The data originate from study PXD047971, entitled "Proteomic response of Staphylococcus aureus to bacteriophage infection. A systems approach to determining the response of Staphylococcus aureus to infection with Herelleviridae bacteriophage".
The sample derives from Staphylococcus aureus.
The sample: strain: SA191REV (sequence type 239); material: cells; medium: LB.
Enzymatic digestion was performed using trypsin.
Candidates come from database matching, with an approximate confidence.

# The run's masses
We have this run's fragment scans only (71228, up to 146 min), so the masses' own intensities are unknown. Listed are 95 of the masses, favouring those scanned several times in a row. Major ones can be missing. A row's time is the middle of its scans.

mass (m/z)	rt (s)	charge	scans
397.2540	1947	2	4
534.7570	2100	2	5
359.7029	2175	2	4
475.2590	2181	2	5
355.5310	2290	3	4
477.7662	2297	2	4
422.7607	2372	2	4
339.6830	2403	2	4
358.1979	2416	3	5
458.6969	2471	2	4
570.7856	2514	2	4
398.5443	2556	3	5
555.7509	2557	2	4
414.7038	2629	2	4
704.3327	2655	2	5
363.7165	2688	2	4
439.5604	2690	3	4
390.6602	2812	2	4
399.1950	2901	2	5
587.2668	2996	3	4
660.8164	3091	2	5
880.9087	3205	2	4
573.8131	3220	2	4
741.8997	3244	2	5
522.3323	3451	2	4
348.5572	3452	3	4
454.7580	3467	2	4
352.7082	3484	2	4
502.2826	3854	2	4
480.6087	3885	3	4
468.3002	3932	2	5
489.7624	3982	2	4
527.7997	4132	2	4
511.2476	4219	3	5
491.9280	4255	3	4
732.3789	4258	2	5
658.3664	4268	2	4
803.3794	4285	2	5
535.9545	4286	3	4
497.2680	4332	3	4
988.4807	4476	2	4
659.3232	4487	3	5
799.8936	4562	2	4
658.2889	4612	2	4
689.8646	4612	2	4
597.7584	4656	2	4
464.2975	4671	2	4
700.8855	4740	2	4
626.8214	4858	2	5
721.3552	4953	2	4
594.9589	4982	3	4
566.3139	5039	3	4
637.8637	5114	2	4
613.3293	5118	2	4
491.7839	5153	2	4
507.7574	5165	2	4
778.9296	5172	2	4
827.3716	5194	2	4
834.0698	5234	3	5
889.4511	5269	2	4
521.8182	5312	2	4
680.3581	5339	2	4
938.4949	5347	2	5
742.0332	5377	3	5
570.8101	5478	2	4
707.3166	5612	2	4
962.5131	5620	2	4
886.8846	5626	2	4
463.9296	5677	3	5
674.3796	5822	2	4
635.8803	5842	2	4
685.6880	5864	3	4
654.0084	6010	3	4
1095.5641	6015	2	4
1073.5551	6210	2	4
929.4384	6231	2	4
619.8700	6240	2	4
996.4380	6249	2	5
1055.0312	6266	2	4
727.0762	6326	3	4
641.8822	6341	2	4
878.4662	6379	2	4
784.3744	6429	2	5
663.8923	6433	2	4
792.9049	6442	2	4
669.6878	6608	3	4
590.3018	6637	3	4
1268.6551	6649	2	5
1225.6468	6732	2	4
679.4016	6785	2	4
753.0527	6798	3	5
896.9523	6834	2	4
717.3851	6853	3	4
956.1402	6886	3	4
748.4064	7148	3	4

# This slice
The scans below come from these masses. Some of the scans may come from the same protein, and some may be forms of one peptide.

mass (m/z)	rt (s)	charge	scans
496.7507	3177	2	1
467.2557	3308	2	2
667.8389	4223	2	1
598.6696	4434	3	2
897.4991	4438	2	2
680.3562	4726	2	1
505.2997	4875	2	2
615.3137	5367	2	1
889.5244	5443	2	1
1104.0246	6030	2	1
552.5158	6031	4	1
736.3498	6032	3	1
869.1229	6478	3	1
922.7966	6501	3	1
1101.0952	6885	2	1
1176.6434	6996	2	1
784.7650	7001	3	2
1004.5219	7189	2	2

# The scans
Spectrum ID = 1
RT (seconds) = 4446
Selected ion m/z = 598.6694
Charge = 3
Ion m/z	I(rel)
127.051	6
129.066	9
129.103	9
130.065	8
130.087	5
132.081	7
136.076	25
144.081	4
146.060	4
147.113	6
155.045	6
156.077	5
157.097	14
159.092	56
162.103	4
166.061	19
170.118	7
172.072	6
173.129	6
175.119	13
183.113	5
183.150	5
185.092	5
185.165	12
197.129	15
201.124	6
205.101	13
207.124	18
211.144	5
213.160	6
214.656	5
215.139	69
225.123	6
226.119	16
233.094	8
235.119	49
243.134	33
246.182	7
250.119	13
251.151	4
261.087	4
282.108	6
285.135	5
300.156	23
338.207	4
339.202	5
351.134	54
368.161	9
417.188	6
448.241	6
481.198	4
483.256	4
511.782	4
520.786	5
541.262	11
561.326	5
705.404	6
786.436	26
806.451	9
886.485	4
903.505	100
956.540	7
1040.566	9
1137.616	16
First choice: EIIVTTPHPTAAFVAAR
ID confidence: strong
Other candidates: none found
Protein: Iron-sulfur cluster carrier protein (SAV2165, A0A0H3K0K3)
Matched peaks:
903.51,y9+
215.14,a2+
243.13,b2+
300.16,int. TTP
1137.62,y11+
175.12,y1+
1040.57,y10+
806.45,y8+
225.12,b2-H2O+
705.40,y7+
520.79,y10++
511.78,y10-H2O++
338.21,b3-H2O+
886.49,y9-NH3+

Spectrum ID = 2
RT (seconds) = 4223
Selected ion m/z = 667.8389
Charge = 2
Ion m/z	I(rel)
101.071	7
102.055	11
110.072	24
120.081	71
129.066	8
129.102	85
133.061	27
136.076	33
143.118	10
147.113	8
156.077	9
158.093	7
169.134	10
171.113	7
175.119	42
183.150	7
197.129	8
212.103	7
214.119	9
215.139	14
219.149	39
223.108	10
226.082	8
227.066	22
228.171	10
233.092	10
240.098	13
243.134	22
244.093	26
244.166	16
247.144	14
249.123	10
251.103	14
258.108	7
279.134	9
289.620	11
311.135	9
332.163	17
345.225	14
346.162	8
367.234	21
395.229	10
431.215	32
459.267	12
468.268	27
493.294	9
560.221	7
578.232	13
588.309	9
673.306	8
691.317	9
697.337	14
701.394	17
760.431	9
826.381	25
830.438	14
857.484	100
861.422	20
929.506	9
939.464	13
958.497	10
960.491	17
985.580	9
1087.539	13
First choice: HTDHSILGVIEN
ID confidence: strong
Other candidates: none found
Protein: Iron-sulfur cluster carrier protein (SAV2165, A0A0H3K0K3)
Matched peaks:
431.22,b8++
133.06,y1+
244.09,y2-H2O+
110.07,immonium H
861.42,b8+
960.49,b9+
578.23,b5+
102.06,immonium E
691.32,b6+
346.16,b6++
673.31,b6-H2O+
560.22,b5-H2O+

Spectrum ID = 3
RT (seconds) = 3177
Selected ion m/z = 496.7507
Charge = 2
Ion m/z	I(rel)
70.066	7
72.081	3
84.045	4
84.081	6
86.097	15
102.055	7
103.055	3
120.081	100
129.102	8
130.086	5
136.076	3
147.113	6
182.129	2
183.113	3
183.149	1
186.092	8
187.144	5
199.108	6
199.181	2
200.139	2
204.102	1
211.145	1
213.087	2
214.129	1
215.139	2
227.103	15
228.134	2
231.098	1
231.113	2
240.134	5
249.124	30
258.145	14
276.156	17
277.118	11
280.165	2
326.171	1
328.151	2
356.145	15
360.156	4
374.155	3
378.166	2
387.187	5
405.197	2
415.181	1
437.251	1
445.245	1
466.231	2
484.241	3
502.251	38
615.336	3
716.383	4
First choice: FETLPEEK
ID confidence: very strong
Other candidates: none found
Protein: Iron-sulfur cluster carrier protein (SAV2165, A0A0H3K0K3)
Matched peaks:
120.08,immonium F
502.25,y4+
249.12,a2+
276.16,y2+
356.15,int. PEE
86.10,immonium L/I
227.10,int. PE
258.15,y2-H2O+
277.12,b2+
129.10,y1-H2O+
102.06,immonium E
70.07,immonium P
147.11,y1+
84.08,immonium K-NH3
199.11,int. PE-CO
187.14,int. TL-CO
387.19,y3-H2O+
130.09,y1-NH3+
360.16,b3-H2O+
84.05,immonium E-H2O
716.38,y6+
484.24,y4-H2O+
615.34,y5+
405.20,y3+
213.09,int. ET-H2O
378.17,b3+
215.14,int. TL
183.15,int. LP-CO
231.10,int. ET
211.15,int. LP

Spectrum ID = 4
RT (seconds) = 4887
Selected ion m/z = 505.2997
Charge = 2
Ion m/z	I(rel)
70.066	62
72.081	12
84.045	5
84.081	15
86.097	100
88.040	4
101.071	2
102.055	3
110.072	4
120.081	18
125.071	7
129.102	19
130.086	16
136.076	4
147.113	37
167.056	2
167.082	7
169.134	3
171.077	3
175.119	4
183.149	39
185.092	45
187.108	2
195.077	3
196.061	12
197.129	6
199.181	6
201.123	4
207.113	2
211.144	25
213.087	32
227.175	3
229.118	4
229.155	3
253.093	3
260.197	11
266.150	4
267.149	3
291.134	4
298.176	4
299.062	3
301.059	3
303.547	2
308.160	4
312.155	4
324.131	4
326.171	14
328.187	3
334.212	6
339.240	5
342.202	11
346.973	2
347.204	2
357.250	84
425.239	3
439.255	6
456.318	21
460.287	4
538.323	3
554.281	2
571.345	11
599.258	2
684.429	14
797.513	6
First choice: DPIIDVPLK
ID confidence: very strong
Other candidates: none found
Protein: Iron-sulfur cluster carrier protein (SAV2165, A0A0H3K0K3)
Matched peaks:
86.10,immonium L/I
357.25,y3+
70.07,immonium P
185.09,a2+
183.15,int. PI-CO
147.11,y1+
213.09,b2+
211.14,int. PI
456.32,y4+
129.10,y1-H2O+
130.09,y1-NH3+
84.08,immonium K-NH3
684.43,y6+
326.17,b3+
72.08,immonium V
571.35,y5+
342.20,int. IID
260.20,y2+
199.18,int. II-CO
197.13,int. VP
439.26,b4+
797.51,y7+
339.24,y3-H2O+
312.16,int. DVP
201.12,int. ID-CO
298.18,a3+
88.04,a1+
229.12,int. ID
308.16,b3-H2O+
425.24,int. IDVP
328.19,int. IDV
169.13,int. VP-CO
195.08,b2-H2O+
227.18,int. II
538.32,int. PIIDV
554.28,b5+
Probable co-eluting peptide: DHAFQIENVITAR, 3+, precursor 505.26. Ions: y1+ 175.12, b2+ 253.09, b3+ 324.13, y3+ 347.20, y4+ 460.29, b5+ 599.26

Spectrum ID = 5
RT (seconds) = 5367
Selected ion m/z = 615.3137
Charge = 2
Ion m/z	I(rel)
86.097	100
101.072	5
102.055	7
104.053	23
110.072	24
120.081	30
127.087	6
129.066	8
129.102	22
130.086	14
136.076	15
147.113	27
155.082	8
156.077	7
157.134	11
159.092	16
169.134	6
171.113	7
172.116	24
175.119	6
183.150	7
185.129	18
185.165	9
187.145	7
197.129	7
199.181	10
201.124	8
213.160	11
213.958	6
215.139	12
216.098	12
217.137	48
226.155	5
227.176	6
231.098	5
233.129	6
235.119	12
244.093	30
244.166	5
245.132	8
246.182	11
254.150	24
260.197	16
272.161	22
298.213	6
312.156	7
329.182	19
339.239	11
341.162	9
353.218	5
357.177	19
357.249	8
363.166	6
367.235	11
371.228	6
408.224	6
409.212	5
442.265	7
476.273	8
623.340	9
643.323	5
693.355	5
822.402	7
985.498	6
First choice: MLTNFFTEVK
ID confidence: very strong
Other candidates: none found
Protein: Iron-sulfur cluster carrier protein (SAV2165, A0A0H3K0K3)
Matched peaks:
86.10,immonium L/I
217.14,a2+
120.08,immonium F
147.11,y1+
104.05,immonium M
129.10,y1-H2O+
329.18,int. LTN
130.09,y1-NH3+
246.18,y2+
623.34,y5+
476.27,y4+
245.13,b2+
102.06,immonium E
363.17,int. TNF
985.50,y8+

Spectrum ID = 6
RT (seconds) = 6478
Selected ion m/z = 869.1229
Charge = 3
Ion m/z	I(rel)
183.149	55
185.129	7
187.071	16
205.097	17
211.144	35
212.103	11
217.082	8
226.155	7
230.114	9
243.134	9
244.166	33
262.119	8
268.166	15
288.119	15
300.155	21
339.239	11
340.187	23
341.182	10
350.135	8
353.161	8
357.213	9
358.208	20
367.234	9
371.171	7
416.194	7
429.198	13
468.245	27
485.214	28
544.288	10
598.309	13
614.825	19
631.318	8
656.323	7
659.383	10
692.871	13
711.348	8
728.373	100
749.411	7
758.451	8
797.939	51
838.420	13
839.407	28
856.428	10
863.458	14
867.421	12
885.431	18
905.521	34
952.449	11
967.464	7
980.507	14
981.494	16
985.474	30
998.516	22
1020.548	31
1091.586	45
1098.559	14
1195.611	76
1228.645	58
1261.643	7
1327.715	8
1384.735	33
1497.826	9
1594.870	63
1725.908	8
First choice: LADELNTQLLGELPLEQPSWNPK
ID confidence: very strong
Other candidates: none found
Protein: Iron-sulfur cluster carrier protein (SAV2165, A0A0H3K0K3)
Matched peaks:
728.37,y6+
1195.61,y10+
183.15,int. LP-CO
211.14,int. LP
244.17,y2+
985.47,y8+
485.21,int. PSWN
839.41,y7-NH3+
468.25,int. PLEQ
340.19,int. ELP
998.52,b9+
300.16,b3+
358.21,y3+
885.43,b8+
187.07,int. AD
981.49,b9-NH3+
1098.56,y9+
980.51,b9-H2O+
838.42,y7-H2O+
429.20,b4+
598.31,y10++
867.42,b8-H2O+
212.10,int. NP
341.18,y3-NH3+
856.43,y7+
544.29,y4+
230.11,int. TQ
243.13,int. EL
711.35,y6-NH3+
353.16,int. PSW-H2O
631.32,y5+
967.46,y8-H2O+
185.13,b2+
226.16,y2-H2O+
371.17,int. PSW
656.32,b6+

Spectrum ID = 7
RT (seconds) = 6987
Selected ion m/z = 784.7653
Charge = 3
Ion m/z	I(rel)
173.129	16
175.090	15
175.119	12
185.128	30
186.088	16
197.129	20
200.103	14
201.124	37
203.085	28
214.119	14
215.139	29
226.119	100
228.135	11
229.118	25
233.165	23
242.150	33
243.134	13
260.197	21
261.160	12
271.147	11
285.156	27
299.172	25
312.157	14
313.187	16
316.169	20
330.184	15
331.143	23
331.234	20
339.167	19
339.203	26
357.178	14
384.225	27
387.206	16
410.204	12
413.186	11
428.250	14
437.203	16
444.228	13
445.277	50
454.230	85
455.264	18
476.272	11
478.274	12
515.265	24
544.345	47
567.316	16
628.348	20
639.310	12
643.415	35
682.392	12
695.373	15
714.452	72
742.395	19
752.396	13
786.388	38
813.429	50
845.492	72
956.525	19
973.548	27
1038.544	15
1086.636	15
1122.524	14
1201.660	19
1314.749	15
First choice: LAMAQLGGAPQLDLQMAVVNALK
ID confidence: very strong
Other candidates: none found
Protein: Iron-sulfur cluster carrier protein (SAV2165, A0A0H3K0K3)
Matched peaks:
226.12,int. GAP
454.23,int. PQLD
845.49,y8+
714.45,y7+
813.43,b9+
445.28,y4+
544.35,y5+
643.42,y6+
185.13,b2+
384.23,int. AVVN
285.16,int. VNA
973.55,y9+
339.20,int. PQL
299.17,int. QLG
515.27,b5+
331.14,int. MAQ
260.20,y2+
331.23,y3+
628.35,b6+
316.17,b3+
1201.66,y11+
742.40,b8+
956.53,y9-NH3+
313.19,int. AQL
567.32,int. PQLDL
186.09,int. GGA
387.21,b4+
1086.64,y10+
695.37,int. PQLDLQ
1314.75,y12+
1038.54,b11+
428.25,y4-NH3+
357.18,int. QLD
444.23,int. MAQL
228.14,int. LGG

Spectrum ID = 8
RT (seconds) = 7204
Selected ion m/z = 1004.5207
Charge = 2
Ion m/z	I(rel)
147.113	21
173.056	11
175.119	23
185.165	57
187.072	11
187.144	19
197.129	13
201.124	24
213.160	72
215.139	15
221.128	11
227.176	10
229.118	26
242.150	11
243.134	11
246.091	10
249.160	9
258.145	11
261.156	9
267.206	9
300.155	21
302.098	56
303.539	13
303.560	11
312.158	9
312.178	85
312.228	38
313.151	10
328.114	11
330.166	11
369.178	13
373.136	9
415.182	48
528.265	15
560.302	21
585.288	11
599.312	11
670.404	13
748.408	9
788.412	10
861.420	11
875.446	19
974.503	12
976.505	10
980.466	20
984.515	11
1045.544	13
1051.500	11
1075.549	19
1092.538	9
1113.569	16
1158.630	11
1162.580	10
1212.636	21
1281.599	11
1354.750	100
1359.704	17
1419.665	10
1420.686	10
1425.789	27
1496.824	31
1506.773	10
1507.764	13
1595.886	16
First choice: VISMAFFVEENAPVIWR
ID confidence: very strong
Other candidates: none found
Protein: Iron-sulfur cluster carrier protein (SAV2165, A0A0H3K0K3)
Matched peaks:
213.16,b2+
185.17,a2+
175.12,y1+
1212.64,y10+
1359.70,y11+
1113.57,y9+
670.40,y5+
1507.76,y12+ M+1
1506.77,y12+

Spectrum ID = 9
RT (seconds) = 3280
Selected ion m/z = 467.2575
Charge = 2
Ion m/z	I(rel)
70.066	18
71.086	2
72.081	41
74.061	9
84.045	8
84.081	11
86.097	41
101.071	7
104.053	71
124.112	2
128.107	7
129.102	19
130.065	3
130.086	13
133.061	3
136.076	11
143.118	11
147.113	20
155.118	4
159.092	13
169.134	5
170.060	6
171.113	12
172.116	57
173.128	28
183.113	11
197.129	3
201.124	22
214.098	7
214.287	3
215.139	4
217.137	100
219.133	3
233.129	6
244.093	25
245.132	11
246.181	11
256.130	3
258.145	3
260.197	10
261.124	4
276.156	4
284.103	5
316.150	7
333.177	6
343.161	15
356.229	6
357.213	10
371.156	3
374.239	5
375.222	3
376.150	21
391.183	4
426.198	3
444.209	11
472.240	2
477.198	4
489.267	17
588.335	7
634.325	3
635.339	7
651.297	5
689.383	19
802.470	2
First choice: MLTVDQVK
ID confidence: very strong
Other candidates: none found
Protein: Iron-sulfur cluster carrier protein (SAV2165, A0A0H3K0K3)
Matched peaks:
217.14,a2+
104.05,immonium M
86.10,immonium L/I
72.08,immonium V
173.13,int. TV-CO
244.09,int. DQ
201.12,int. TV
147.11,y1+
129.10,y1-H2O+
689.38,y6+
489.27,y4+
343.16,int. VDQ
130.09,y1-NH3+
183.11,int. TV-H2O
84.08,immonium K-NH3
444.21,int. TVDQ
246.18,y2+
245.13,b2+
357.21,y3-NH3+
74.06,immonium T
84.05,immonium Q-NH3
588.34,y5+
101.07,immonium Q
316.15,int. TVD
356.23,y3-H2O+
374.24,y3+
215.14,int. LT
197.13,int. LT-H2O
802.47,y7+
472.24,y4-NH3+

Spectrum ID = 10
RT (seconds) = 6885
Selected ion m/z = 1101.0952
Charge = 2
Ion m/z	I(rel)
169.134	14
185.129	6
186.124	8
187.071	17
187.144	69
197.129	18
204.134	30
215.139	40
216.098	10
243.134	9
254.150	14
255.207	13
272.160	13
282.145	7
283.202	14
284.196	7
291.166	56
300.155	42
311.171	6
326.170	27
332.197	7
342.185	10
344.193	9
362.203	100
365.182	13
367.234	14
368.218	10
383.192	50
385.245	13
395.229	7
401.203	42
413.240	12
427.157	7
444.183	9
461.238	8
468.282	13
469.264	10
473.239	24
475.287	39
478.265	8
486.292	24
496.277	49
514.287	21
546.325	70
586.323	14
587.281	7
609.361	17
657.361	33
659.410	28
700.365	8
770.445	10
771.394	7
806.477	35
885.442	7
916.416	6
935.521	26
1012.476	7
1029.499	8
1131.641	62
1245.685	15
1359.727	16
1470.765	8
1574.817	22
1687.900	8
First choice: TIEGLLSQNNPVEFIAIASGK
ID confidence: very strong
Other candidates: none found
Protein: Iron-sulfur cluster carrier protein (SAV2165, A0A0H3K0K3)
Matched peaks:
362.20,y4+
546.33,y6+
187.14,a2+
1131.64,y11+
291.17,y3+
383.19,b4-H2O+
496.28,b5-H2O+
300.16,int. IEG
401.20,b4+
215.14,b2+
475.29,y5+
806.48,y8+
657.36,int. PVEFIA
204.13,y2+
659.41,y7+
326.17,b3-H2O+
935.52,y9+
486.29,a5+
473.24,int. PVEF
1574.82,y15+
514.29,b5+
197.13,b2-H2O+
609.36,b6-H2O+
187.07,int. EG
1359.73,y13+
1245.69,y12+
254.15,int. IAS-H2O
586.32,int. PVEFI
272.16,int. IAS
413.24,int. IEGL
216.10,int. SQ
243.13,int. IE
344.19,y4-H2O+
444.18,int. SQNN
1687.90,y16+
186.12,y2-H2O+
461.24,int. EFIA
1470.77,y14-NH3+
282.15,int. IEG-H2O
332.20,int. FIA
284.20,int. GLL
311.17,int. NPV
185.13,int. IA

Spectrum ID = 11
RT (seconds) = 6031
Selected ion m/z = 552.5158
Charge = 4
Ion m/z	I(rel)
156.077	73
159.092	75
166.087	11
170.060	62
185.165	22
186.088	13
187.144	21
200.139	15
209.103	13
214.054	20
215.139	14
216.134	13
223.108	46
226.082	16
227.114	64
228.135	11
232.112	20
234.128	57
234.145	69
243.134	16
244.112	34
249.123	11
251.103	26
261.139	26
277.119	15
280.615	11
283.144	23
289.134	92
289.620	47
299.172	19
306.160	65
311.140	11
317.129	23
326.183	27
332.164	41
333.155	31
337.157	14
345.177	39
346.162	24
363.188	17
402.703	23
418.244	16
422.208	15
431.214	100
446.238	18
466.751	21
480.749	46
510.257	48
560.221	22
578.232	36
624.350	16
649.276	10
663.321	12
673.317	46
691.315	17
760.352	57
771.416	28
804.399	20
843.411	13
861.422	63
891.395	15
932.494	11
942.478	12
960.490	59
Compared with scan 2, the neutral mass is about 872.37 Da heavier. Recurring here: scan 2's b5+, b6+, b6++, b8+, b8++ and b9+.
First choice: HTDHSILGVIENMSYFESK
ID confidence: very strong
Other candidates: none found
Protein: Iron-sulfur cluster carrier protein (SAV2165, A0A0H3K0K3)
Matched peaks:
431.21,b8++
234.15,y2+
861.42,b8+
960.49,b9+
760.35,y6+
510.26,y4+
289.62,b5++
223.11,int. SY-CO
673.32,y5+
480.75,b9++
345.18,y3-H2O+
578.23,b5+
251.10,int. SY
346.16,b6++
402.70,b7++
283.14,int. YF-CO
560.22,b5-H2O+
804.40,b7+
691.32,b6+
363.19,y3+
243.13,int. IE
891.40,y7+
422.21,b8-H2O++
277.12,int. FE
215.14,int. IE-CO
216.13,y2-H2O+
843.41,b8-H2O+
663.32,a6+
942.48,b9-H2O+
280.62,b5-H2O++
311.14,int. YF
932.49,a9+
249.12,int. FE-CO

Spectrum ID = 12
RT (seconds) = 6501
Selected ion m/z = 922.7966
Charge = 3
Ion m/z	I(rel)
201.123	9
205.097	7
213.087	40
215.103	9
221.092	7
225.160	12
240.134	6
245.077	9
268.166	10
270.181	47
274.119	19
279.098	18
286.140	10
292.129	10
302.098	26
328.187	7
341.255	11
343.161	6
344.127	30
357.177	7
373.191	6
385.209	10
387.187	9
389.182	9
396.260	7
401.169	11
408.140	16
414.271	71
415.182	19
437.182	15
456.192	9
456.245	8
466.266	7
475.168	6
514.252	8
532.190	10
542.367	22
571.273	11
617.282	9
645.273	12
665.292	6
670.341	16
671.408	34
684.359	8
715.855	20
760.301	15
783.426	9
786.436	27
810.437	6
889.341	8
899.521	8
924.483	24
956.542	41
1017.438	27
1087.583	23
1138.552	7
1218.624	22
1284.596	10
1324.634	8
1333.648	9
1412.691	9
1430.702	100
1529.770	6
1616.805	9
First choice: VGLVDADIYGFSVPDMMGIDEKPGIK
ID confidence: very strong
Other candidates: none found
Protein: Iron-sulfur cluster carrier protein (SAV2165, A0A0H3K0K3)
Matched peaks:
1430.70,y13+
414.27,y4+
270.18,b3+
956.54,y9+
213.09,int. PD
671.41,y6+
344.13,int. PDM
786.44,y7+
302.10,int. DAD
1087.58,y10+
1218.62,y11+
542.37,y5+
715.86,y13++
415.18,int. DADI
274.12,int. GFS-H2O
670.34,b7+
645.27,int. PDMMGI
401.17,int. VDAD
532.19,int. PDMMG
385.21,y7-NH3++
286.14,int. VDA
292.13,int. GFS
268.17,int. PGI
245.08,int. DE
1333.65,y12+
783.43,b8+
1412.69,y13-H2O+
1616.81,y15+
215.10,int. VD
899.52,y8+
396.26,y4-H2O+
328.19,int. LVD
466.27,b5-H2O+
205.10,int. GF
221.09,int. YG
1529.77,y14+
475.17,int. PDMM

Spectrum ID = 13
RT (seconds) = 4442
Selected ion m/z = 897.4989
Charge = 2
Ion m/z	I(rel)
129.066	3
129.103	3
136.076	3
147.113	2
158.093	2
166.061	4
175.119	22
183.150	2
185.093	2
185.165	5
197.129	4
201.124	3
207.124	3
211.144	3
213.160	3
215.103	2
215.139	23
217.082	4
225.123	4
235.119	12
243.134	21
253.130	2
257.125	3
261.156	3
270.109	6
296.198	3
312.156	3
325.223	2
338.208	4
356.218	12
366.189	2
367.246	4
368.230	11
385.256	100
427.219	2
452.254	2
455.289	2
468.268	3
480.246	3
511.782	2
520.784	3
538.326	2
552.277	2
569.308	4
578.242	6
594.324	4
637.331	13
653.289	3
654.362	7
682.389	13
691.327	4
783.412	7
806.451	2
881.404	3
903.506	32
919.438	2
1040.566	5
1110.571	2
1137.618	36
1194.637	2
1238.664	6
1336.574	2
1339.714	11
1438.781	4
Same neutral mass as scan 1, at another charge and at about the same time. Recurring here: scan 1's b2+, y1+, y8+, y9+, y10+, y10++ and y11+.
First choice: EIIVTTPHPTAAFVAAR
ID confidence: very strong
Other candidates: none found
Protein: Iron-sulfur cluster carrier protein (SAV2165, A0A0H3K0K3)
Matched peaks:
1137.62,y11+
903.51,y9+
215.14,a2+
175.12,y1+
243.13,b2+
235.12,int. PH
356.22,b3+
1339.71,y13+
1238.66,y12+
185.17,int. IV-CO
1040.57,y10+
1438.78,y14+
569.31,y11++
338.21,b3-H2O+
225.12,b2-H2O+
207.12,int. PH-CO
213.16,int. IV
201.12,int. VT
520.78,y10++
452.25,y9++
538.33,b5-H2O+
511.78,y10-H2O++
158.09,y1-NH3+
455.29,b4+
806.45,y8+

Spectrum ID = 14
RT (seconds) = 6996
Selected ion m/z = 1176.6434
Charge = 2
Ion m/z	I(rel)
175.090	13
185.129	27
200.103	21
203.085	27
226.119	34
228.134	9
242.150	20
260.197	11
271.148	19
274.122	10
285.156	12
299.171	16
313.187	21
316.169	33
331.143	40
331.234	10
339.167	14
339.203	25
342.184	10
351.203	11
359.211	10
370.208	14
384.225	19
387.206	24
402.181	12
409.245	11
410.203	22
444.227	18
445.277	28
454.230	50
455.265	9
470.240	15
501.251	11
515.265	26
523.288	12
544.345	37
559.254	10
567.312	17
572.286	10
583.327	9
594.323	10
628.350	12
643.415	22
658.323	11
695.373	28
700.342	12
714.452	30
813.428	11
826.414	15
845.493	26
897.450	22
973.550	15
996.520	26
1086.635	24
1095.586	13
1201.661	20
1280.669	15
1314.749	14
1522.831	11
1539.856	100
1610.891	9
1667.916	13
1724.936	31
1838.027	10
The same neutral mass as scan 7, at another charge and at about the same time. Recurring here: that scan's y5+, y6+, y7+, y8+, y9+, y10+, y11+ and y12+.
First choice: LAMAQLGGAPQLDLQMAVVNALK
ID confidence: very strong
Other candidates: none found
Protein: Iron-sulfur cluster carrier protein (SAV2165, A0A0H3K0K3)
Matched peaks:
1539.86,y14+
454.23,int. PQLD
331.14,int. MAQ
544.35,y5+
226.12,int. PQ
316.17,b3+
1724.94,y17+
714.45,y7+
695.37,int. PQLDLQ
445.28,y4+
203.09,int. AM
185.13,b2+
515.27,b5+
845.49,y8+
339.20,int. PQL
387.21,b4+
1086.64,y10+
643.42,y6+
200.10,int. AQ
313.19,int. AQL
1201.66,y11+
242.15,int. QL
384.23,int. AVVN
444.23,int. MAQL
567.31,int. PQLDL
299.17,int. QLG
973.55,y9+
1314.75,y12+
370.21,int. AQLG
1667.92,y16+
175.09,int. AM-CO
402.18,int. AMAQ
285.16,int. VNA
628.35,b6+
813.43,b9+
1522.83,y14-NH3+
260.20,y2+
274.12,int. AMA
1838.03,y18+
359.21,a4+
331.23,y3+
1610.89,y15+
228.13,int. LGG

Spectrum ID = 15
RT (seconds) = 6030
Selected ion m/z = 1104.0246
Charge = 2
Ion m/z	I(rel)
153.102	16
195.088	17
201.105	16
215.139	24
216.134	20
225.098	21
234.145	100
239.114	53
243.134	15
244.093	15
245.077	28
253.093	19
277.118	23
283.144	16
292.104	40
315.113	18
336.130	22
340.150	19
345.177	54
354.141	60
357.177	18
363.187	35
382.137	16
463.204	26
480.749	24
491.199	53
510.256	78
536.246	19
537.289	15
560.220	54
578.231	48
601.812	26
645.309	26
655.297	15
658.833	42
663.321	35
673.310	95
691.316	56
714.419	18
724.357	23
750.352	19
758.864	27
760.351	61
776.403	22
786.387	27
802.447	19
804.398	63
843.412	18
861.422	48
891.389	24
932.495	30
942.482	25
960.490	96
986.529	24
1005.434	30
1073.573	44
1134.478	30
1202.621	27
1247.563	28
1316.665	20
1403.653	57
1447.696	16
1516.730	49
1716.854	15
The same neutral mass as scan 11, at another charge and at about the same time. Shared peaks include that scan's b8+, b9+, b9++, y2+, y3+, y4+, y6+ and y7+.
First choice: HTDHSILGVIENMSYFESK
ID confidence: very strong
Other candidates: none found
Protein: Iron-sulfur cluster carrier protein (SAV2165, A0A0H3K0K3)
Matched peaks:
234.15,y2+
960.49,b9+
510.26,y4+
804.40,b7+
760.35,y6+
354.14,b3+
1403.65,y12+
691.32,b6+
560.22,b5-H2O+
345.18,y3-H2O+
239.11,b2+
491.20,b4+
1516.73,y13+
861.42,b8+
578.23,b5+
1073.57,b10+
658.83,b12++
363.19,y3+
663.32,a6+
1005.43,y8+
1134.48,y9+
932.50,a9+
1247.56,y10+
786.39,b7-H2O+
1202.62,b11+
758.86,y13++
463.20,a4+
601.81,b11++
942.48,b9-H2O+
480.75,b9++
215.14,int. IE-CO
891.39,y7+
277.12,int. FE
724.36,b13++
336.13,b3-H2O+
776.40,a7+
225.10,int. HS
216.13,y2-H2O+
1316.67,b12+
253.09,int. DH
750.35,y13-NH3++
357.18,int. IEN
843.41,b8-H2O+
1447.70,b13+
537.29,b10++
244.09,int. EN
243.13,int. IE
1716.85,y15+

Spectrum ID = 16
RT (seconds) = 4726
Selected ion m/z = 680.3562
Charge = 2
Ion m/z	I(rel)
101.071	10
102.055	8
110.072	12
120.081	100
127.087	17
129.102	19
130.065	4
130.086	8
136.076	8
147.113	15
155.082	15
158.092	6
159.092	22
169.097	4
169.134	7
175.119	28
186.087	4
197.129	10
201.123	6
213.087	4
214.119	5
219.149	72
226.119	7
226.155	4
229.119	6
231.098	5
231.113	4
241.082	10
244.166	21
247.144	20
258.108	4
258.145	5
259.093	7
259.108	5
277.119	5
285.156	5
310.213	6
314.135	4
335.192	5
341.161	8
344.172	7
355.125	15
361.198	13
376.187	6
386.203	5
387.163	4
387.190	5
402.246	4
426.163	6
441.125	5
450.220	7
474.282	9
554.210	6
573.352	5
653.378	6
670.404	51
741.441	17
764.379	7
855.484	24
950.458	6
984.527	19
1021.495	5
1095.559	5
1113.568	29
Relative to scan 8, this peptide measures about 648.33 Da lighter. The peaks in common include that scan's y1+, y5+ and y9+.
First choice: FVEENAPVIWR
ID confidence: very strong
Other candidates: none found
Protein: Iron-sulfur cluster carrier protein (SAV2165, A0A0H3K0K3)
Matched peaks:
120.08,immonium F
219.15,a2+
670.40,y5+
1113.57,y9+
175.12,y1+
855.48,y7+
159.09,immonium W
247.14,b2+
984.53,y8+
741.44,y6+
361.20,y2+
241.08,int. EE-H2O
197.13,int. PV
474.28,y3+
102.06,immonium E
169.13,int. PV-CO
344.17,y2-NH3+
259.09,int. EE
310.21,int. PVI
201.12,int. VE-CO
229.12,int. VE
376.19,b3+
158.09,y1-NH3+
653.38,y5-NH3+
1095.56,y9-H2O+
231.10,int. EE-CO
573.35,y4+
169.10,int. AP
186.09,int. NA

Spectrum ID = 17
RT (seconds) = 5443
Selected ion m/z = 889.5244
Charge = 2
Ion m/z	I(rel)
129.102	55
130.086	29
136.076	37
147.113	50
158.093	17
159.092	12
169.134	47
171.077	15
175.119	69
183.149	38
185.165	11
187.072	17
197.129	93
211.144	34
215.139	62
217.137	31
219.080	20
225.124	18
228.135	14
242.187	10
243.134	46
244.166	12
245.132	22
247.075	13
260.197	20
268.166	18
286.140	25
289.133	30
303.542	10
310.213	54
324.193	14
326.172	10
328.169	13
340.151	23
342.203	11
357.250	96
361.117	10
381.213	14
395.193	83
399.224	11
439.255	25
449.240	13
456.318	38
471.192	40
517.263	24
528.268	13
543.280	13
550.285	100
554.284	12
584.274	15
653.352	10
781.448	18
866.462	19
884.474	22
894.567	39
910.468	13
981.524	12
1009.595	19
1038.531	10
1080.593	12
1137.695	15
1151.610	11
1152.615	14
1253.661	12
Compared with scan 4, the neutral mass is about 768.45 Da heavier. Shared peaks include scan 4's y1+, y2+, y3+ and y4+. Moved by the same mass: that scan's b2+ to 981.52 (b9+ here).
First choice: ELVGEIKDPIIDVPLK
ID confidence: strong
Other candidates: none found
Protein: Iron-sulfur cluster carrier protein (SAV2165, A0A0H3K0K3)
Matched peaks:
357.25,y3+
215.14,a2+
129.10,y1-H2O+
310.21,int. VPL
147.11,y1+
243.13,b2+
894.57,y8+
456.32,y4+
130.09,y1-NH3+
439.26,int. DPII
286.14,int. VGE
884.47,b8+
260.20,y2+
1009.60,y9+
866.46,b8-H2O+
225.12,b2-H2O+
1137.70,y10+
381.21,b4-H2O+
324.19,b3-H2O+
528.27,b5+
981.52,b9+
399.22,b4+
342.20,b3+
326.17,int. DPI
242.19,y2-H2O+
653.35,b12-NH3++

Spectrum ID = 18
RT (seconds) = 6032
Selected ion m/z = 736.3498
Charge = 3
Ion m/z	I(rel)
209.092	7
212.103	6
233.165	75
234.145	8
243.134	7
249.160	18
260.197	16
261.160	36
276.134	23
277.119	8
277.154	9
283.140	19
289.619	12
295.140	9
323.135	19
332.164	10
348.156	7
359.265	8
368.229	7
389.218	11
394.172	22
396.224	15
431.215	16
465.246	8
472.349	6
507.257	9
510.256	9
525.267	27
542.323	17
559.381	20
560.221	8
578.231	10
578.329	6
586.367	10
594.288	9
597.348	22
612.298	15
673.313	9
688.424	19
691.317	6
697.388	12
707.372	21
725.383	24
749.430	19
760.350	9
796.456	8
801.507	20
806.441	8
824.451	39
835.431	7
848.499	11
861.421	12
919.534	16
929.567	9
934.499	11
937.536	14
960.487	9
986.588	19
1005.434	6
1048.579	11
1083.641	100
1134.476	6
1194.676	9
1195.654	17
The same neutral mass as scan 11, at another charge and at about the same time. The peaks in common include that scan's b6+, b8+, b8++, b9+, y2+, y4+, y5+ and y6+.
First choice: HTDHSILGVIENMSYFESK
ID confidence: strong
Other candidates: none found
Protein: Iron-sulfur cluster carrier protein (SAV2165, A0A0H3K0K3)
Matched peaks:
431.22,b8++
861.42,b8+
289.62,b5++
578.23,b5+
760.35,y6+
960.49,b9+
510.26,y4+
673.31,y5+
234.15,y2+
560.22,b5-H2O+
1134.48,y9+
1005.43,y8+
691.32,b6+
Probable co-eluting peptide: LFQPGGALESLVIK, 2+, precursor 736.43. Ions: y2+ 260.20, b2+ 261.16, y3+ 359.27, b3+ 389.22, y4+ 472.35, y5+ 559.38, y6+ 688.42, y7+ 801.51, y9+ 929.57, y10+ 986.59, y11+ 1083.64

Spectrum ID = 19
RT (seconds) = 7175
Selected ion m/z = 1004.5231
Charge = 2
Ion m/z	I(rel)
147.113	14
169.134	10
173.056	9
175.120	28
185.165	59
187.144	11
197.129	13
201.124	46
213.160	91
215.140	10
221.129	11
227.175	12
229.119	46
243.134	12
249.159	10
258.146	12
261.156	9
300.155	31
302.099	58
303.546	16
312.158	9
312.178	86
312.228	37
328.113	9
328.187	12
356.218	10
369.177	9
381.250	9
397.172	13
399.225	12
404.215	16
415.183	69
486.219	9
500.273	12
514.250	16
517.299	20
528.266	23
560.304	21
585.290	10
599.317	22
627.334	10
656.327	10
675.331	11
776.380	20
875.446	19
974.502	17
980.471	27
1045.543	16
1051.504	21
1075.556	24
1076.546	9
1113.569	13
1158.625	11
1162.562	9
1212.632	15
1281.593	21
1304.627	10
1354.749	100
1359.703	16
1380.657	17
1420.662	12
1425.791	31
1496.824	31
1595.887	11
First choice: LVVLYDSNDISLDGELNK selected as M+1
ID confidence: moderate
Other candidates: none found
Protein: Transketolase (tkt, P66962), if the peptide is right
Matched peaks:
213.16,b2+
185.17,a2+
312.23,b3+
560.30,y5+
875.45,y8+
147.11,y1+
675.33,y6+
1304.63,y12+
261.16,y2+

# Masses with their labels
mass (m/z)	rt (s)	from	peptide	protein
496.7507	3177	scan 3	FETLPEEK	Iron-sulfur cluster carrier protein (A0A0H3K0K3)
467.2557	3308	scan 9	MLTVDQVK	Iron-sulfur cluster carrier protein (A0A0H3K0K3)
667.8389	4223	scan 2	HTDHSILGVIEN	Iron-sulfur cluster carrier protein (A0A0H3K0K3)
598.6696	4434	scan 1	EIIVTTPHPTAAFVAAR	Iron-sulfur cluster carrier protein (A0A0H3K0K3)
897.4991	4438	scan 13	EIIVTTPHPTAAFVAAR	Iron-sulfur cluster carrier protein (A0A0H3K0K3)
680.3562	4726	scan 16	FVEENAPVIWR	Iron-sulfur cluster carrier protein (A0A0H3K0K3)
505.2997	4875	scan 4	DPIIDVPLK	Iron-sulfur cluster carrier protein (A0A0H3K0K3)
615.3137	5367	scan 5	MLTNFFTEVK	Iron-sulfur cluster carrier protein (A0A0H3K0K3)
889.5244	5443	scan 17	ELVGEIKDPIIDVPLK	Iron-sulfur cluster carrier protein (A0A0H3K0K3)
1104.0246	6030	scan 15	HTDHSILGVIENMSYFESK	Iron-sulfur cluster carrier protein (A0A0H3K0K3)
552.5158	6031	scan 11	HTDHSILGVIENMSYFESK	Iron-sulfur cluster carrier protein (A0A0H3K0K3)
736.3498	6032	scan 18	HTDHSILGVIENMSYFESK	Iron-sulfur cluster carrier protein (A0A0H3K0K3)
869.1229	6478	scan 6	LADELNTQLLGELPLEQPSWNPK	Iron-sulfur cluster carrier protein (A0A0H3K0K3)
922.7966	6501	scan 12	VGLVDADIYGFSVPDMMGIDEKPGIK	Iron-sulfur cluster carrier protein (A0A0H3K0K3)
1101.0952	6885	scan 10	TIEGLLSQNNPVEFIAIASGK	Iron-sulfur cluster carrier protein (A0A0H3K0K3)
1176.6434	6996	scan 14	LAMAQLGGAPQLDLQMAVVNALK	Iron-sulfur cluster carrier protein (A0A0H3K0K3)
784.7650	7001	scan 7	LAMAQLGGAPQLDLQMAVVNALK	Iron-sulfur cluster carrier protein (A0A0H3K0K3)
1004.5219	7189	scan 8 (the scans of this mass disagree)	VISMAFFVEENAPVIWR	Iron-sulfur cluster carrier protein (A0A0H3K0K3)

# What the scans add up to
- Scans 1, 2, 3, 4, 5, 6, 7, 8, 9, 10, 11, 12, 13, 14, 15, 16, 17 and 18: 14 peptides of Iron-sulfur cluster carrier protein (SAV2165, A0A0H3K0K3). These scans cover residues 1-24, 45-67, 78-85, 99-119, 142-167, 181-197, 204-213, 244-260, 267-285 and 302-324 of its 354 residues.